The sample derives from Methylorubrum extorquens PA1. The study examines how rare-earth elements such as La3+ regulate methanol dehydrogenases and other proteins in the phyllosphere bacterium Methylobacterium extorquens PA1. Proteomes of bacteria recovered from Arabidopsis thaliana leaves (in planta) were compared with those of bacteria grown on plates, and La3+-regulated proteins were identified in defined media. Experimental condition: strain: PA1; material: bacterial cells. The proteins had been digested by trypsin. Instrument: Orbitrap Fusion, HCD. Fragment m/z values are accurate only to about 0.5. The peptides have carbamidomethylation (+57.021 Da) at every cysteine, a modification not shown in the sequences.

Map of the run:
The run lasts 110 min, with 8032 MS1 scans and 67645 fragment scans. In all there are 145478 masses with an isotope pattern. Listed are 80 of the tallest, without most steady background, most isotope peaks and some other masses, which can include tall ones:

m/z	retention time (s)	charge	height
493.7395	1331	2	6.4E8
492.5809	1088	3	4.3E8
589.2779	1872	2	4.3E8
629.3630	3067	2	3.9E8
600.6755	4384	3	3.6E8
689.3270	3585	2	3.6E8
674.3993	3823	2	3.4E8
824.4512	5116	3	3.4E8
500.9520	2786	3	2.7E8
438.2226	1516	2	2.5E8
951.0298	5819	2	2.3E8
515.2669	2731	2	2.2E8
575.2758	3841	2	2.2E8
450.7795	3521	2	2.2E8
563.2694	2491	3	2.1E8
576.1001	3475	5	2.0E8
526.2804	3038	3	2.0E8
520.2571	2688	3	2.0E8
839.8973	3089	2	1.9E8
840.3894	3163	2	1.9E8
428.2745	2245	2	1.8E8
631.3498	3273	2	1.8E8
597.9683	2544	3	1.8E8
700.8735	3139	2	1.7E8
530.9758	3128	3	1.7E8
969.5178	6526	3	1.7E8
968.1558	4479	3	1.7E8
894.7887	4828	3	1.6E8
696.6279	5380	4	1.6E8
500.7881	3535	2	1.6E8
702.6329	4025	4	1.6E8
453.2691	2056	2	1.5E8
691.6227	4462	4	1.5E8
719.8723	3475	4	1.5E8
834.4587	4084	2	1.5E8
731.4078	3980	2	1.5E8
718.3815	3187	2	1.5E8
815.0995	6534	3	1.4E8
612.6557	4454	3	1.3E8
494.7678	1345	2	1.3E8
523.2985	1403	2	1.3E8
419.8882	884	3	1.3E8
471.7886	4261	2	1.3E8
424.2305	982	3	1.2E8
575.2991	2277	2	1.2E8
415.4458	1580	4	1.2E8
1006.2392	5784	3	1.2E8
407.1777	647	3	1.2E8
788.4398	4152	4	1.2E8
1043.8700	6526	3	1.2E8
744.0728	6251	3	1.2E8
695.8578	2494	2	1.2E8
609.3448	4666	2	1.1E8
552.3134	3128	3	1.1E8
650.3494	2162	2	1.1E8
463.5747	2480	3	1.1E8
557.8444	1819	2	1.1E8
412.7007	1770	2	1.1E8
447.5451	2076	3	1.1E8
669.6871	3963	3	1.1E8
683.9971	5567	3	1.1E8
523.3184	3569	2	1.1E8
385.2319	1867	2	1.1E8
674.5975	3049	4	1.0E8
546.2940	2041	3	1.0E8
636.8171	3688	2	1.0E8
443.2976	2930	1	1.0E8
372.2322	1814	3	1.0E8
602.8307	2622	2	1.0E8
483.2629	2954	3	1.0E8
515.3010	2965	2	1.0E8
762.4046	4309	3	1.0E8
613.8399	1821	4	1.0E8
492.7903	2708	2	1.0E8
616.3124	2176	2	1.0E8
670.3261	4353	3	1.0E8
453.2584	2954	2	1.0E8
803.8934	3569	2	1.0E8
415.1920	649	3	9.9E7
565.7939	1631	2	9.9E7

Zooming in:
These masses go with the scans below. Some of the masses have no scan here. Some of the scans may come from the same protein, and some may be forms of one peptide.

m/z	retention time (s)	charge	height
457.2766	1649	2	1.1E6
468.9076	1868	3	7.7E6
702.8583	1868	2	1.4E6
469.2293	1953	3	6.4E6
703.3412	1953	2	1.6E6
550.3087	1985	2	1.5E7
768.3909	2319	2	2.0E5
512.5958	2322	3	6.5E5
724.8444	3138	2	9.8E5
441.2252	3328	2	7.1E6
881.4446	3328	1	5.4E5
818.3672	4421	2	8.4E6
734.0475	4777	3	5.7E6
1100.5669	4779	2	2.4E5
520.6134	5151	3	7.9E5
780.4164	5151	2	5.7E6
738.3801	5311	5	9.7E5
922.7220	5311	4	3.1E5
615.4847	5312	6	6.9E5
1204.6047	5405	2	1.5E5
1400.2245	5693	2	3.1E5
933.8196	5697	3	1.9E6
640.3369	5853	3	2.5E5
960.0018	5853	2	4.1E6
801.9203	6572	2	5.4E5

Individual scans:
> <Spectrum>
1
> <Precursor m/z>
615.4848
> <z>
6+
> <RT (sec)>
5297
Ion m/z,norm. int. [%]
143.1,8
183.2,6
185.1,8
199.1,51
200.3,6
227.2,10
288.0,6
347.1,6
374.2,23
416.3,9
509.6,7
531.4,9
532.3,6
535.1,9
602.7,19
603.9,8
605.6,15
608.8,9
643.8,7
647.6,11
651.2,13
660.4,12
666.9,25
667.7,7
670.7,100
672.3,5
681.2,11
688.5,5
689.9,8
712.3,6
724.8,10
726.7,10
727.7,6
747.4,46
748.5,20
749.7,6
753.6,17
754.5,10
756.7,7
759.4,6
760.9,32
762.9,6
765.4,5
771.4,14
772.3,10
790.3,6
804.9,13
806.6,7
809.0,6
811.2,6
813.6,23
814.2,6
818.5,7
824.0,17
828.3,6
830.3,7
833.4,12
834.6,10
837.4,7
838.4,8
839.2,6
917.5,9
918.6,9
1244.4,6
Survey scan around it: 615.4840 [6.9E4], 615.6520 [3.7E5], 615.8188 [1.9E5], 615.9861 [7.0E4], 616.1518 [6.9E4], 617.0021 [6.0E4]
Explained peaks: a2 = 199.1, b2 = 227.2, y6^2 = 374.2, y3 = 416.3, y4 = 531.4, y16^3 = 602.7, y5 = 660.4, y18^3 = 688.5, y6 = 747.4, y6 isotope = 748.5, y20^3 = 760.9, b14^2 = 813.6, b21^3 or y22^3 = 838.4, y8 = 917.5
Peptide call: LLDPPLHEFLPHTDEEIREVMSATGISEDKIR
Posterior probability: 0.90

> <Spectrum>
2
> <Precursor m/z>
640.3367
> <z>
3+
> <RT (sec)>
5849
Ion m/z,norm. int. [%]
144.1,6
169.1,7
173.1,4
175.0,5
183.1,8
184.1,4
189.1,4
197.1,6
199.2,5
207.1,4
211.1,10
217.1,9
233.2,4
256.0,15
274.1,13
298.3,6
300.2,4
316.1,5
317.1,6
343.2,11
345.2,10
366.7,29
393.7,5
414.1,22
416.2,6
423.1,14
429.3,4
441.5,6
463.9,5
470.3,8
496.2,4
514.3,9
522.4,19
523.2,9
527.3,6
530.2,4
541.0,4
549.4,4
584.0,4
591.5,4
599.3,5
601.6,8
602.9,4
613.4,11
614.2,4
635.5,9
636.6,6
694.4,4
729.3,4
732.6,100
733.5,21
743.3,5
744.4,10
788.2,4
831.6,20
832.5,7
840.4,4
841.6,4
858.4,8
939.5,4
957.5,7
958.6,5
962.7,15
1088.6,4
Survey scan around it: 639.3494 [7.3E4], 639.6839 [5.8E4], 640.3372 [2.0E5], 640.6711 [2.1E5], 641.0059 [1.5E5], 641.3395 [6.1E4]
Explained peaks: y1 = 175.0, a2 = 189.1, b2 = 217.1, b3-H2O = 256.0, b3 = 274.1, b4 = 345.2, y6^2 = 366.7, y3 = 423.1, b10-H2O^2 = 470.3, y4 = 522.4, y5 = 635.5, b8 = 729.3, y6 = 732.6, y6 isotope = 733.5, y14^2 = 788.2, y7 = 831.6, y7 isotope = 832.5, b9-H2O = 840.4, b9 = 858.4, b10-H2O = 939.5, b10 = 957.5, b10 isotope = 958.6, y8 = 962.7, b11 = 1088.6
Peptide call: DTGAPVTSEVMVPLVFTR
Posterior probability: 0.99

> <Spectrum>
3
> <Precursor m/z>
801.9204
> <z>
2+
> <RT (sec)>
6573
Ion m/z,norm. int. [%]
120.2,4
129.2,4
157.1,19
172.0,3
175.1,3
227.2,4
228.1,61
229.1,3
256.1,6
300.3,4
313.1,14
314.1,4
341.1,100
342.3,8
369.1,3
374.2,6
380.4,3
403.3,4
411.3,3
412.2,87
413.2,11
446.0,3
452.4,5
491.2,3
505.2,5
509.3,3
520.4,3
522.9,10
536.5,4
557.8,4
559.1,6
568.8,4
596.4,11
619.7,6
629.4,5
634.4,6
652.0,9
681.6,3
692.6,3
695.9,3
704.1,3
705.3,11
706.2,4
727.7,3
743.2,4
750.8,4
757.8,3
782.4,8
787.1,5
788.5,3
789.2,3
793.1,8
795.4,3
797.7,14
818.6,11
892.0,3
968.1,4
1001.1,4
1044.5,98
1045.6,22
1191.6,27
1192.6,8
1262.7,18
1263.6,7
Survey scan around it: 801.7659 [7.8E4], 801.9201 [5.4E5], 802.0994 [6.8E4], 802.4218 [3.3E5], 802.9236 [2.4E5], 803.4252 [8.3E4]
Explained peaks: immonium F = 120.2, a1 = 129.2, b1 = 157.1, y1 = 175.1, b2 = 228.1, a3 = 313.1, b3 = 341.1, y3 = 374.2, b4 = 412.2, b4 isotope = 413.2, y4 = 505.2, y9^2 = 522.9, y10^2 = 596.4, y5 = 634.4, y6 = 705.3, y6 isotope = 706.2, parent-H2O^2 = 793.1, y7 = 818.6, y9 = 1044.5, y9 isotope = 1045.6, y10 = 1191.6, y10 isotope = 1192.6, y11 = 1262.7, y11 isotope = 1263.6
Peptide call: (carb)-LAIAFPEIAEMQAR
Posterior probability: 0.90

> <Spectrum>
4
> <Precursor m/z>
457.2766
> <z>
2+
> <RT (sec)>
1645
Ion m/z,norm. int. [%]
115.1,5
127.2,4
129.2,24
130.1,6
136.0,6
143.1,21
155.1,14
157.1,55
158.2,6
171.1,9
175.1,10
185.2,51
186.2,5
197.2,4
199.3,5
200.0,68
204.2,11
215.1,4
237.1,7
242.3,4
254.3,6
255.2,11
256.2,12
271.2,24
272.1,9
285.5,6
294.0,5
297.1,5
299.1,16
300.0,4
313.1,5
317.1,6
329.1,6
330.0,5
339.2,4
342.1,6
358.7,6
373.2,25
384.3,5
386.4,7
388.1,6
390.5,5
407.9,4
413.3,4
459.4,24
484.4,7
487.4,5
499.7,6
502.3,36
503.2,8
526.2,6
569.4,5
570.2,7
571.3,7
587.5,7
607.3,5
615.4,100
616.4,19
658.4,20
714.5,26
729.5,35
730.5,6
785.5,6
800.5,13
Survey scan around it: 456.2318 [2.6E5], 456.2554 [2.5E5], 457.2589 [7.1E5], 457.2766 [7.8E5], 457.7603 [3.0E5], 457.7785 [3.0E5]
Explained peaks: y1-H2O = 129.2, a2 = 157.1, b2 = 185.2, y2 = 204.2, b3 = 256.2, y5 = 459.4, y7 = 658.4, y8 = 729.5, y8 isotope = 730.5, y9 = 800.5
Peptide call: LAAAQAALGK
Posterior probability: 0.99

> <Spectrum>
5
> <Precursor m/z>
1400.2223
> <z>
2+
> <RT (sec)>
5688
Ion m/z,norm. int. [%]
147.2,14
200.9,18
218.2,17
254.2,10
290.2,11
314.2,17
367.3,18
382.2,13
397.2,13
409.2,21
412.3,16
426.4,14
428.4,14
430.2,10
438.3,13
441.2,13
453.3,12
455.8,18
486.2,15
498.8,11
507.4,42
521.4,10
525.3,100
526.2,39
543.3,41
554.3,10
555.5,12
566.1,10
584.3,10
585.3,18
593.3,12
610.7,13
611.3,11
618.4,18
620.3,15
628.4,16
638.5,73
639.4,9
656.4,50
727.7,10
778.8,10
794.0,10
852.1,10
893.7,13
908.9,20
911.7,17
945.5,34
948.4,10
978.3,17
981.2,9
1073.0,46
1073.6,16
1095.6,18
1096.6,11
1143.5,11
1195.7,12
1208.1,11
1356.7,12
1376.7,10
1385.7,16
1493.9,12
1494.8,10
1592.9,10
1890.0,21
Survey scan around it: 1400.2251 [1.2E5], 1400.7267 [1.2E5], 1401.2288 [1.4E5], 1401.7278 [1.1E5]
Explained peaks: y1 = 147.2, y2 = 218.2, b3 = 314.2, b4-H2O = 367.3, b5 = 486.2, b6-H2O = 525.3, b6-H2O isotope = 526.2, b6 = 543.3, y6 = 618.4, a7 = 628.4, b7-H2O = 638.5, b7-H2O isotope = 639.4, b7 = 656.4, b10-H2O = 893.7, b10 = 911.7, y9 = 948.4, y22^2 = 1073.0, y10 = 1095.6, y10 isotope = 1096.6, y25^2 = 1208.1, y14 = 1493.9, y14 isotope = 1494.8, y15 = 1592.9
Peptide call: TVIATGLPASPGAAVGEIVFNSEEAEAAK
Posterior probability: 0.90

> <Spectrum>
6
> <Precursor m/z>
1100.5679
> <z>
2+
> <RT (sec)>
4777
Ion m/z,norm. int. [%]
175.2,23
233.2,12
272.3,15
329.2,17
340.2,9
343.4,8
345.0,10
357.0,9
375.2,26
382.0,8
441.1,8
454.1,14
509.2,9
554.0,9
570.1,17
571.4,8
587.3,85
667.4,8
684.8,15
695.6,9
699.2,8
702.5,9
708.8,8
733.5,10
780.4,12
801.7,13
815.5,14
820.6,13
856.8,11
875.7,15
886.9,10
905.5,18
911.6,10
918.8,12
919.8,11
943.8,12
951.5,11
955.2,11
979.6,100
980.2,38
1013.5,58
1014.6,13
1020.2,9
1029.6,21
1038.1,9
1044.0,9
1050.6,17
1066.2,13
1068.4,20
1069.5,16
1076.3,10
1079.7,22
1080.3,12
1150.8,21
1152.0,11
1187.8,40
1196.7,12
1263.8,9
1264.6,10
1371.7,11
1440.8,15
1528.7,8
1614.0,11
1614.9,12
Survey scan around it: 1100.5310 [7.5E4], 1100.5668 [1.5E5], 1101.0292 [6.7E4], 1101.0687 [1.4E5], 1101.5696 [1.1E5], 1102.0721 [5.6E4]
Explained peaks: y1 = 175.2, b3 = 340.2, y3 = 375.2, y5 = 587.3, y6 = 702.5, y7 = 815.5, y18^2 = 979.6, y9 = 1013.5, y9 isotope = 1014.6, b10 = 1050.6, y10 = 1150.8, y10 isotope = 1152.0, b11 = 1187.8, y11 = 1263.8, b15 = 1614.0, b15 isotope = 1614.9
Peptide call: IEPGALDQLLHPTIDPDAER
Posterior probability: 0.99

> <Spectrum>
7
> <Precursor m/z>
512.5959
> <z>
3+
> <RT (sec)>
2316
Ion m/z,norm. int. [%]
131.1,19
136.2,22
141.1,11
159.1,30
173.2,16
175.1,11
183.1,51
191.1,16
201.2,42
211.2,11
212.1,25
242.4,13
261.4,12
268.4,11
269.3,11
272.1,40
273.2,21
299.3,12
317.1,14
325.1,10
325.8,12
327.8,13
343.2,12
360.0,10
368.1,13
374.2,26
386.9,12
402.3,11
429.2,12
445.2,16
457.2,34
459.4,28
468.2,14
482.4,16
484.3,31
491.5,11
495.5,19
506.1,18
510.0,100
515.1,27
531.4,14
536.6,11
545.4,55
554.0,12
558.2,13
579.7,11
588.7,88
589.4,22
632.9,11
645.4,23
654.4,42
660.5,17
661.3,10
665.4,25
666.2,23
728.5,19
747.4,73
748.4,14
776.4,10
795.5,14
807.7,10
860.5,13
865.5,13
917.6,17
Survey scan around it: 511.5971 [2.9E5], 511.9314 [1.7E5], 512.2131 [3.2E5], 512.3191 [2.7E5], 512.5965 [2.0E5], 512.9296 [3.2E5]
Against scan 1, the neutral mass is about 2152.10 Da lighter. The peaks in common include scan 1's y4, y5, y6 and y8.
Explained peaks: y1 = 175.1, a2 = 201.2, b2-H2O = 211.2, b3 = 360.0, b4-H2O = 429.2, y8^2 = 459.4, y9^2 = 510.0, y4 = 531.4, y10^2 = 545.4, y11^2 = 588.7, y12^2 = 654.4, y5 = 660.5, y6 = 747.4, y6 isotope = 748.4, y7 = 860.5, y8 = 917.6
Peptide call: EVMSATGISEDKIR
Posterior probability: 0.99

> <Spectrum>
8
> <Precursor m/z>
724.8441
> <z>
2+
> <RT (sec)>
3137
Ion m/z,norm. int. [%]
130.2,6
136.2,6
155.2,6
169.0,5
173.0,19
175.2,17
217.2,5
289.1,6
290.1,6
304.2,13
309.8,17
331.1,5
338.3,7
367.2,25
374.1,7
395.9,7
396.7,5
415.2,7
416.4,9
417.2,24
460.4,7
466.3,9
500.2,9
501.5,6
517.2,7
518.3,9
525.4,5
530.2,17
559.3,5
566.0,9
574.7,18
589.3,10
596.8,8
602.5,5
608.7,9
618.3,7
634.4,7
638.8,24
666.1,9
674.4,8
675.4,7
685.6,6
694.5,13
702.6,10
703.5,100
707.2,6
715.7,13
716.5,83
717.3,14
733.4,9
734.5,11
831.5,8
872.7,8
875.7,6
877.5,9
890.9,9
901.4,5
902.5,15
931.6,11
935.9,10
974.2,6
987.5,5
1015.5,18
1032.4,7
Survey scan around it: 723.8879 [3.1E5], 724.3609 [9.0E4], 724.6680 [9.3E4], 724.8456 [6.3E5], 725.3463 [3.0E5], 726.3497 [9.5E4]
Explained peaks: b1 = 173.0, y1 = 175.2, b2 = 304.2, y2 = 331.1, y6^2 = 367.2, b3 = 417.2, y8^2 = 460.4, y4 = 517.2, b4 = 530.2, y5 = 618.3, y11^2 = 638.8, parent-H2O^2 = 715.7, y6 = 733.4, y8-H2O = 901.4, y8-NH3 = 902.5, y9-NH3 = 1015.5, y9 = 1032.4
Peptide call: (carb)-EMILADDTEGRR
Posterior probability: 0.90

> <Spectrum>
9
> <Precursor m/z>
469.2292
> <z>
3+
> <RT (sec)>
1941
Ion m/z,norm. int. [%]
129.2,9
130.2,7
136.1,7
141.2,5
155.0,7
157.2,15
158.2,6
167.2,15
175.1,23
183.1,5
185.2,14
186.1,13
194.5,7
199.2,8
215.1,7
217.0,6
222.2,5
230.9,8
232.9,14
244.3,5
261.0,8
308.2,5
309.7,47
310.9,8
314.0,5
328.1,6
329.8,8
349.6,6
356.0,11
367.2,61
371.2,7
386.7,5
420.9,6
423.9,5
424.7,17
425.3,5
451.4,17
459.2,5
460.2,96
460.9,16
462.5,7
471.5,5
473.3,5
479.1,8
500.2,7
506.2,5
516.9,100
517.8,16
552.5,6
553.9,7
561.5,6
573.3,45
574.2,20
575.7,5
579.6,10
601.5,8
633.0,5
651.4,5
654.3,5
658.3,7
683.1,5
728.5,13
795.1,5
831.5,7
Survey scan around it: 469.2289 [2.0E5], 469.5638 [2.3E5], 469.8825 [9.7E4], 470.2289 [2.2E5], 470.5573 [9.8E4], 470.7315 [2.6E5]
Compared with scan 8, this peptide measures about 43.01 Da lighter. Recurring here: scan 8's y1, y6^2 and y8^2. Shifted by that mass: scan 8's b2 to 261.0.
Explained peaks: y1-H2O = 157.2, y1 = 175.1, b2 = 261.0, y5^2 = 309.7, y6^2 = 367.2, y7^2 = 424.7, y8-H2O^2 = 451.4, y8^2 = 460.2, y9^2 = 516.9, y10^2 = 573.3
Peptide call: EMILADDTEGRR
Posterior probability: 0.99

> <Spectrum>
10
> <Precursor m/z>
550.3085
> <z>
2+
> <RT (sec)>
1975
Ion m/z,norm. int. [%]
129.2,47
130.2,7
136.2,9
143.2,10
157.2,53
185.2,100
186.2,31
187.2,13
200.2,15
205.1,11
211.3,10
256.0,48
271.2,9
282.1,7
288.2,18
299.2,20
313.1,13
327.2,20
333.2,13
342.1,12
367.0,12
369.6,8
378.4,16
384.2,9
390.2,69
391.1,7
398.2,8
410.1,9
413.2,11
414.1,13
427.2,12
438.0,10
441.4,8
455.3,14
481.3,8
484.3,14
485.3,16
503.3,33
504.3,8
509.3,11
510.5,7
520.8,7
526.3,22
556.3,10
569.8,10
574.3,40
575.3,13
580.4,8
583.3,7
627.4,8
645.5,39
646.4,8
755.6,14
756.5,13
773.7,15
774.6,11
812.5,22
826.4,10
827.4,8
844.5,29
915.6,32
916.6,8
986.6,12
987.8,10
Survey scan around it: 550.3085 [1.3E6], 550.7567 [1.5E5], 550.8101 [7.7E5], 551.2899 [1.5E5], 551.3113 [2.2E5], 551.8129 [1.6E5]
Compared with scan 4, the neutral mass is about 186.06 Da heavier. Shared peaks include scan 4's b2 and b3. Moved by the same mass: scan 4's y2 to 390.2 (y4 here), y5 to 645.5 (y7 here), y7 to 844.5 (y9 here), y8 to 915.6 (y10 here), y9 to 986.6 (y11 here).
Explained peaks: a2 = 157.2, b2 = 185.2, y2 = 205.1, b3 = 256.0, a4 = 299.2, b4 = 327.2, y3 = 333.2, y4 = 390.2, y4 isotope = 391.1, a5 = 427.2, b5 = 455.3, y5-H2O = 485.3, y5 = 503.3, y5 isotope = 504.3, b6-NH3 = 509.3, b6 = 526.3, y6-H2O = 556.3, y6 = 574.3, y6 isotope = 575.3, b7-NH3 = 580.4, y7-H2O = 627.4, y7 = 645.5, y7 isotope = 646.4, y9 = 844.5, y10 = 915.6, y10 isotope = 916.6, y11 = 986.6
Peptide call: LAAAQAALGKDA
Posterior probability: 0.99

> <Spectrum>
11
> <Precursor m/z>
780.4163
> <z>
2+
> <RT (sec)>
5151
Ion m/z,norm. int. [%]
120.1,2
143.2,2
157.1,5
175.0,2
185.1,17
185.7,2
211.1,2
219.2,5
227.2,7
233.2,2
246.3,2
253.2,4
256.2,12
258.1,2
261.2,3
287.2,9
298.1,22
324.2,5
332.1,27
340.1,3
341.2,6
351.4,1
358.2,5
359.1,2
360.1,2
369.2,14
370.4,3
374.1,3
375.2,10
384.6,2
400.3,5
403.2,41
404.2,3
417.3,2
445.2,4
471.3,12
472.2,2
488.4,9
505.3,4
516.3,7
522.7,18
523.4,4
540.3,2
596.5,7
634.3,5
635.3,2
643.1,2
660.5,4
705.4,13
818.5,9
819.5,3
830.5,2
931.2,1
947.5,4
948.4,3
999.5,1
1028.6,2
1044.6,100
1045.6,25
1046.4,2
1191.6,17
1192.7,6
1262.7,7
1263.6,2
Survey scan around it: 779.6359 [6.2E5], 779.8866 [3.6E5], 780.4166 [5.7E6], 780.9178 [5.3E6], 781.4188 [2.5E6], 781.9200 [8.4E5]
Relative to scan 3, this peptide measures about 43.01 Da lighter. Recurring here: scan 3's y4, y5, y6, y7, y9, y9^2, y10 and y11. Shifted by that mass: scan 3's b2 to 185.1, b3 to 298.1, b4 to 369.2.
Explained peaks: immonium F = 120.1, y1 = 175.0, b2 = 185.1, y2 = 246.3, b3 = 298.1, a4 = 341.2, b4 = 369.2, b4 isotope = 370.4, y3 = 374.1, a5 = 488.4, y4 = 505.3, b5 = 516.3, y9^2 = 522.7, y5 = 634.3, y5 isotope = 635.3, y6 = 705.4, y7 = 818.5, y7 isotope = 819.5, y8 = 947.5, y8 isotope = 948.4, y9 = 1044.6, y9 isotope = 1045.6, y10 = 1191.6, y10 isotope = 1192.7, y11 = 1262.7, y11 isotope = 1263.6
Peptide call: LAIAFPEIAEMQAR
Posterior probability: 0.99

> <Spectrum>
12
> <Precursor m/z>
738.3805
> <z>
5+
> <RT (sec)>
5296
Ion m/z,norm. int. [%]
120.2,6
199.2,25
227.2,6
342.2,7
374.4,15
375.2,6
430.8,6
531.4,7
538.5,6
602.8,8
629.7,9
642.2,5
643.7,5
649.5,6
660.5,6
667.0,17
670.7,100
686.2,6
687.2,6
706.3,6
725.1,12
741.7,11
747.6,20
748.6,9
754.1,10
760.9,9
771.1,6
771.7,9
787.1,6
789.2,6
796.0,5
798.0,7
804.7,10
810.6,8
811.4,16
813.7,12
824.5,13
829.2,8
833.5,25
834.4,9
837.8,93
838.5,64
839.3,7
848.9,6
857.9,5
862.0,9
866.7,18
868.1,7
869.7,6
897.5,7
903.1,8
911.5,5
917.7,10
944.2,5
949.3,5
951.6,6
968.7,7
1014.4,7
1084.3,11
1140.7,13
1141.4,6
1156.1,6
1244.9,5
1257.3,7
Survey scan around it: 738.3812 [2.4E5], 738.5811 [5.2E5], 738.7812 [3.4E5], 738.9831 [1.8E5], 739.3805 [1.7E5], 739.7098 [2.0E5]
The same neutral mass as scan 1, in a different charge state and at about the same time. Recurring here: that scan's b2, b14^2, y4, y5, y6, y6^2 and y8.
Explained peaks: immonium F = 120.2, a2 = 199.2, b2 = 227.2, b3 = 342.2, y6^2 = 374.4, y7^2 = 430.8, y4 = 531.4, b6 = 649.5, y5 = 660.5, y6 = 747.6, y6 isotope = 748.6, b14^2 = 813.7, b21^3 or y22^3 = 838.5, b8-H2O = 897.5, y16^2 = 903.1, y8 = 917.7, y28^3 = 1084.3
Peptide call: LLDPPLHEFLPHTDEEIREVMSATGISEDKIR
Posterior probability: 0.90

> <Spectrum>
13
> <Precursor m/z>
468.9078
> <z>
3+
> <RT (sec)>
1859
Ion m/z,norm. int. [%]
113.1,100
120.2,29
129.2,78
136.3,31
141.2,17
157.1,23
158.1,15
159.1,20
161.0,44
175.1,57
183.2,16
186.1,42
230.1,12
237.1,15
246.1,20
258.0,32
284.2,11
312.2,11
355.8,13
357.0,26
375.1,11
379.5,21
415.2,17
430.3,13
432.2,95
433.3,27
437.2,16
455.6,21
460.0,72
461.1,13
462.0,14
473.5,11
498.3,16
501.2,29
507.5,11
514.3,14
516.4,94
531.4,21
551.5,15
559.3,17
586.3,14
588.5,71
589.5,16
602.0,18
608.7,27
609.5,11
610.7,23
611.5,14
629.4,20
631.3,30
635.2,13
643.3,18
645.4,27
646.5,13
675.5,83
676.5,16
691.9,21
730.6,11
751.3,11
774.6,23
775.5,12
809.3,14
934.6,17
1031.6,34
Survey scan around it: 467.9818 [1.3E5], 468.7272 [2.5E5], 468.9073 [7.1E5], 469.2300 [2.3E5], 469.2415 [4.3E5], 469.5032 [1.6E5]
Explained peaks: y1-H2O = 157.1, a2 = 161.0, y1 = 175.1, b3 = 246.1, y4 = 432.2, y4 isotope = 433.3, y10^2 = 516.4, y5 = 531.4, b12^2 = 559.3, y6 = 588.5, y6 isotope = 589.5, b6 = 631.3, y7 = 675.5, y7 isotope = 676.5, y8 = 774.6, y8 isotope = 775.5, y9 = 934.6, y10 = 1031.6
Peptide call: GMGKPCVSGVGSIR
Posterior probability: 0.99

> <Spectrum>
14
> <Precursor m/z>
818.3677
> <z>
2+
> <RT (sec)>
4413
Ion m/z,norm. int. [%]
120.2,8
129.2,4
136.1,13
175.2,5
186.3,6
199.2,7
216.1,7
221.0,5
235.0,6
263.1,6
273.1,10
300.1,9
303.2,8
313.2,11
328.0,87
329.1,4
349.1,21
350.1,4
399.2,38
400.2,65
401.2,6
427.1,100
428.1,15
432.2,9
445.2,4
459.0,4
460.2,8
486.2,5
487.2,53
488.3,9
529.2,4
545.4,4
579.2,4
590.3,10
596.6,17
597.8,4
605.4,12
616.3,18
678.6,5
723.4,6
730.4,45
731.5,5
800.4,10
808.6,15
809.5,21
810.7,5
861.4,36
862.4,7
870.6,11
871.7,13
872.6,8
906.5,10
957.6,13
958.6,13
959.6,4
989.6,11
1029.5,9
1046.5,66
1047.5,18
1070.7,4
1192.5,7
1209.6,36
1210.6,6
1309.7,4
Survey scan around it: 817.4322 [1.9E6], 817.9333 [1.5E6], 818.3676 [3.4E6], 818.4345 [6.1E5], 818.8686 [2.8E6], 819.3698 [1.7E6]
Explained peaks: none
Peptide call: unassigned

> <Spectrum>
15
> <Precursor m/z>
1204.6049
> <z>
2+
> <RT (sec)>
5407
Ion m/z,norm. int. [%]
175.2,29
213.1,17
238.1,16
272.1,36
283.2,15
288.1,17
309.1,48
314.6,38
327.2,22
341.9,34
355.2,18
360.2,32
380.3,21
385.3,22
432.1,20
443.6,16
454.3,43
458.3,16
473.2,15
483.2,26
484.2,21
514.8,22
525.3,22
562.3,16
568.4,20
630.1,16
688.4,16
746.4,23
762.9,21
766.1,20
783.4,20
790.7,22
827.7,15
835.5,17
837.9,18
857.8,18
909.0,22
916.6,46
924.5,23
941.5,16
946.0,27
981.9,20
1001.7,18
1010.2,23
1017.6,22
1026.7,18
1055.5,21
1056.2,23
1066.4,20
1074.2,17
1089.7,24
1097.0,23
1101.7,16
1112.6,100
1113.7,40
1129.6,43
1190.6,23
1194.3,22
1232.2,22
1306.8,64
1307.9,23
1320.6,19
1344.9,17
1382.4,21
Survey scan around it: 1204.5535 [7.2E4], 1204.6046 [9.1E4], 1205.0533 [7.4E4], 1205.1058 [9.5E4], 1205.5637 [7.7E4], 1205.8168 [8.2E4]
Explained peaks: y1 = 175.2, y2 or b3 = 272.1, y3 = 385.3, b7 = 688.4, y8 = 916.6, y11 = 1306.8, y11 isotope = 1307.9
Peptide call: AVTEETGATLEYQVGTMIELPR
Posterior probability: 0.90

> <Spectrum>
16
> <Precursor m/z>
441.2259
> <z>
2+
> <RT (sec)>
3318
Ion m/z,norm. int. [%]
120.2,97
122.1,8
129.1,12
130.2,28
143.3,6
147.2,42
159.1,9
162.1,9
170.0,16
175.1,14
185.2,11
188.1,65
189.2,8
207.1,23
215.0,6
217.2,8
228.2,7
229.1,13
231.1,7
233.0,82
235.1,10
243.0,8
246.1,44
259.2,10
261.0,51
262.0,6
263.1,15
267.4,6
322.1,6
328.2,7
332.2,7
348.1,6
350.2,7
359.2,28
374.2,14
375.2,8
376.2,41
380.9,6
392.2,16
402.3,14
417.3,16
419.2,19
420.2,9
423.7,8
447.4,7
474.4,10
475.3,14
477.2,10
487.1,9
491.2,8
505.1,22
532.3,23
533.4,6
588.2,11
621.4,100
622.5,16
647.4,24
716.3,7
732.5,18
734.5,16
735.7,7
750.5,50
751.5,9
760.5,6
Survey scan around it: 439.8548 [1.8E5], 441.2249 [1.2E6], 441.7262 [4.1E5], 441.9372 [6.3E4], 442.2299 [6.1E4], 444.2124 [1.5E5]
Explained peaks: immonium F = 120.2, y1-H2O = 129.1, y1-NH3 = 130.2, y1 = 147.2, y2-H2O = 228.2, a2 = 233.0, b2-H2O = 243.0, y2 = 246.1, b2 = 261.0, y3 = 359.2, y6^2 = 376.2, y4 = 474.4, b4-H2O = 505.1, y5 = 621.4, y5 isotope = 622.5, y6 = 750.5, y6 isotope = 751.5
Peptide call: MEFDIVK
Posterior probability: 0.99

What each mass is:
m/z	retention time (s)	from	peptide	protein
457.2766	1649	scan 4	LAAAQAALGK	ppdK
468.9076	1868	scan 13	GMGKPCVSGVGSIR	ppdK
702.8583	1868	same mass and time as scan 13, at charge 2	GMGKPCVSGVGSIR	ppdK
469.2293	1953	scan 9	EMILADDTEGRR	ppdK
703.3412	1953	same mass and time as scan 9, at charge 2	EMILADDTEGRR	ppdK
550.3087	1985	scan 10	LAAAQAALGKDA	ppdK
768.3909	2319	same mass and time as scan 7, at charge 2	EVMSATGISEDKIR	ppdK
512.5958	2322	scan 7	EVMSATGISEDKIR	ppdK
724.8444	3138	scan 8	(carb)-EMILADDTEGRR	ppdK
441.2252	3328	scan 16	MEFDIVK	ppdK
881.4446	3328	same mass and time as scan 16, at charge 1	MEFDIVK	ppdK
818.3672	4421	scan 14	unlabelled	-
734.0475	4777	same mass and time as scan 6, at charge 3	IEPGALDQLLHPTIDPDAER	ppdK
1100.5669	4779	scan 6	IEPGALDQLLHPTIDPDAER	ppdK
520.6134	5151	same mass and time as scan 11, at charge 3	LAIAFPEIAEMQAR	ppdK
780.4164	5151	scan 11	LAIAFPEIAEMQAR	ppdK
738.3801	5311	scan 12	LLDPPLHEFLPHTDEEIREVMSATGISEDKIR	ppdK
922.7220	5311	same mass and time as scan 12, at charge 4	LLDPPLHEFLPHTDEEIREVMSATGISEDKIR	ppdK
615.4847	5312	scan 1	LLDPPLHEFLPHTDEEIREVMSATGISEDKIR	ppdK
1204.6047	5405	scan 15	AVTEETGATLEYQVGTMIELPR	ppdK
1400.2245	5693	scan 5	TVIATGLPASPGAAVGEIVFNSEEAEAAK	ppdK
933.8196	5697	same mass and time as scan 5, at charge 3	TVIATGLPASPGAAVGEIVFNSEEAEAAK	ppdK
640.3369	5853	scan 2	DTGAPVTSEVMVPLVFTR	ppdK
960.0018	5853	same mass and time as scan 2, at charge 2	DTGAPVTSEVMVPLVFTR	ppdK
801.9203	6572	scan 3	(carb)-LAIAFPEIAEMQAR	ppdK

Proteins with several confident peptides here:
- Scans 1, 2, 3, 4, 5, 6, 7, 8, 9, 10, 11, 12, 13, 15 and 16: 12 peptides of Pyruvate, phosphate dikinase (ppdK, A0A1P8QT29, Methylorubrum extorquens). These scans cover residues 383-431, 475-488, 590-601, 631-662, 682-695, 707-731, 740-761 and 877-888 of its 888 residues.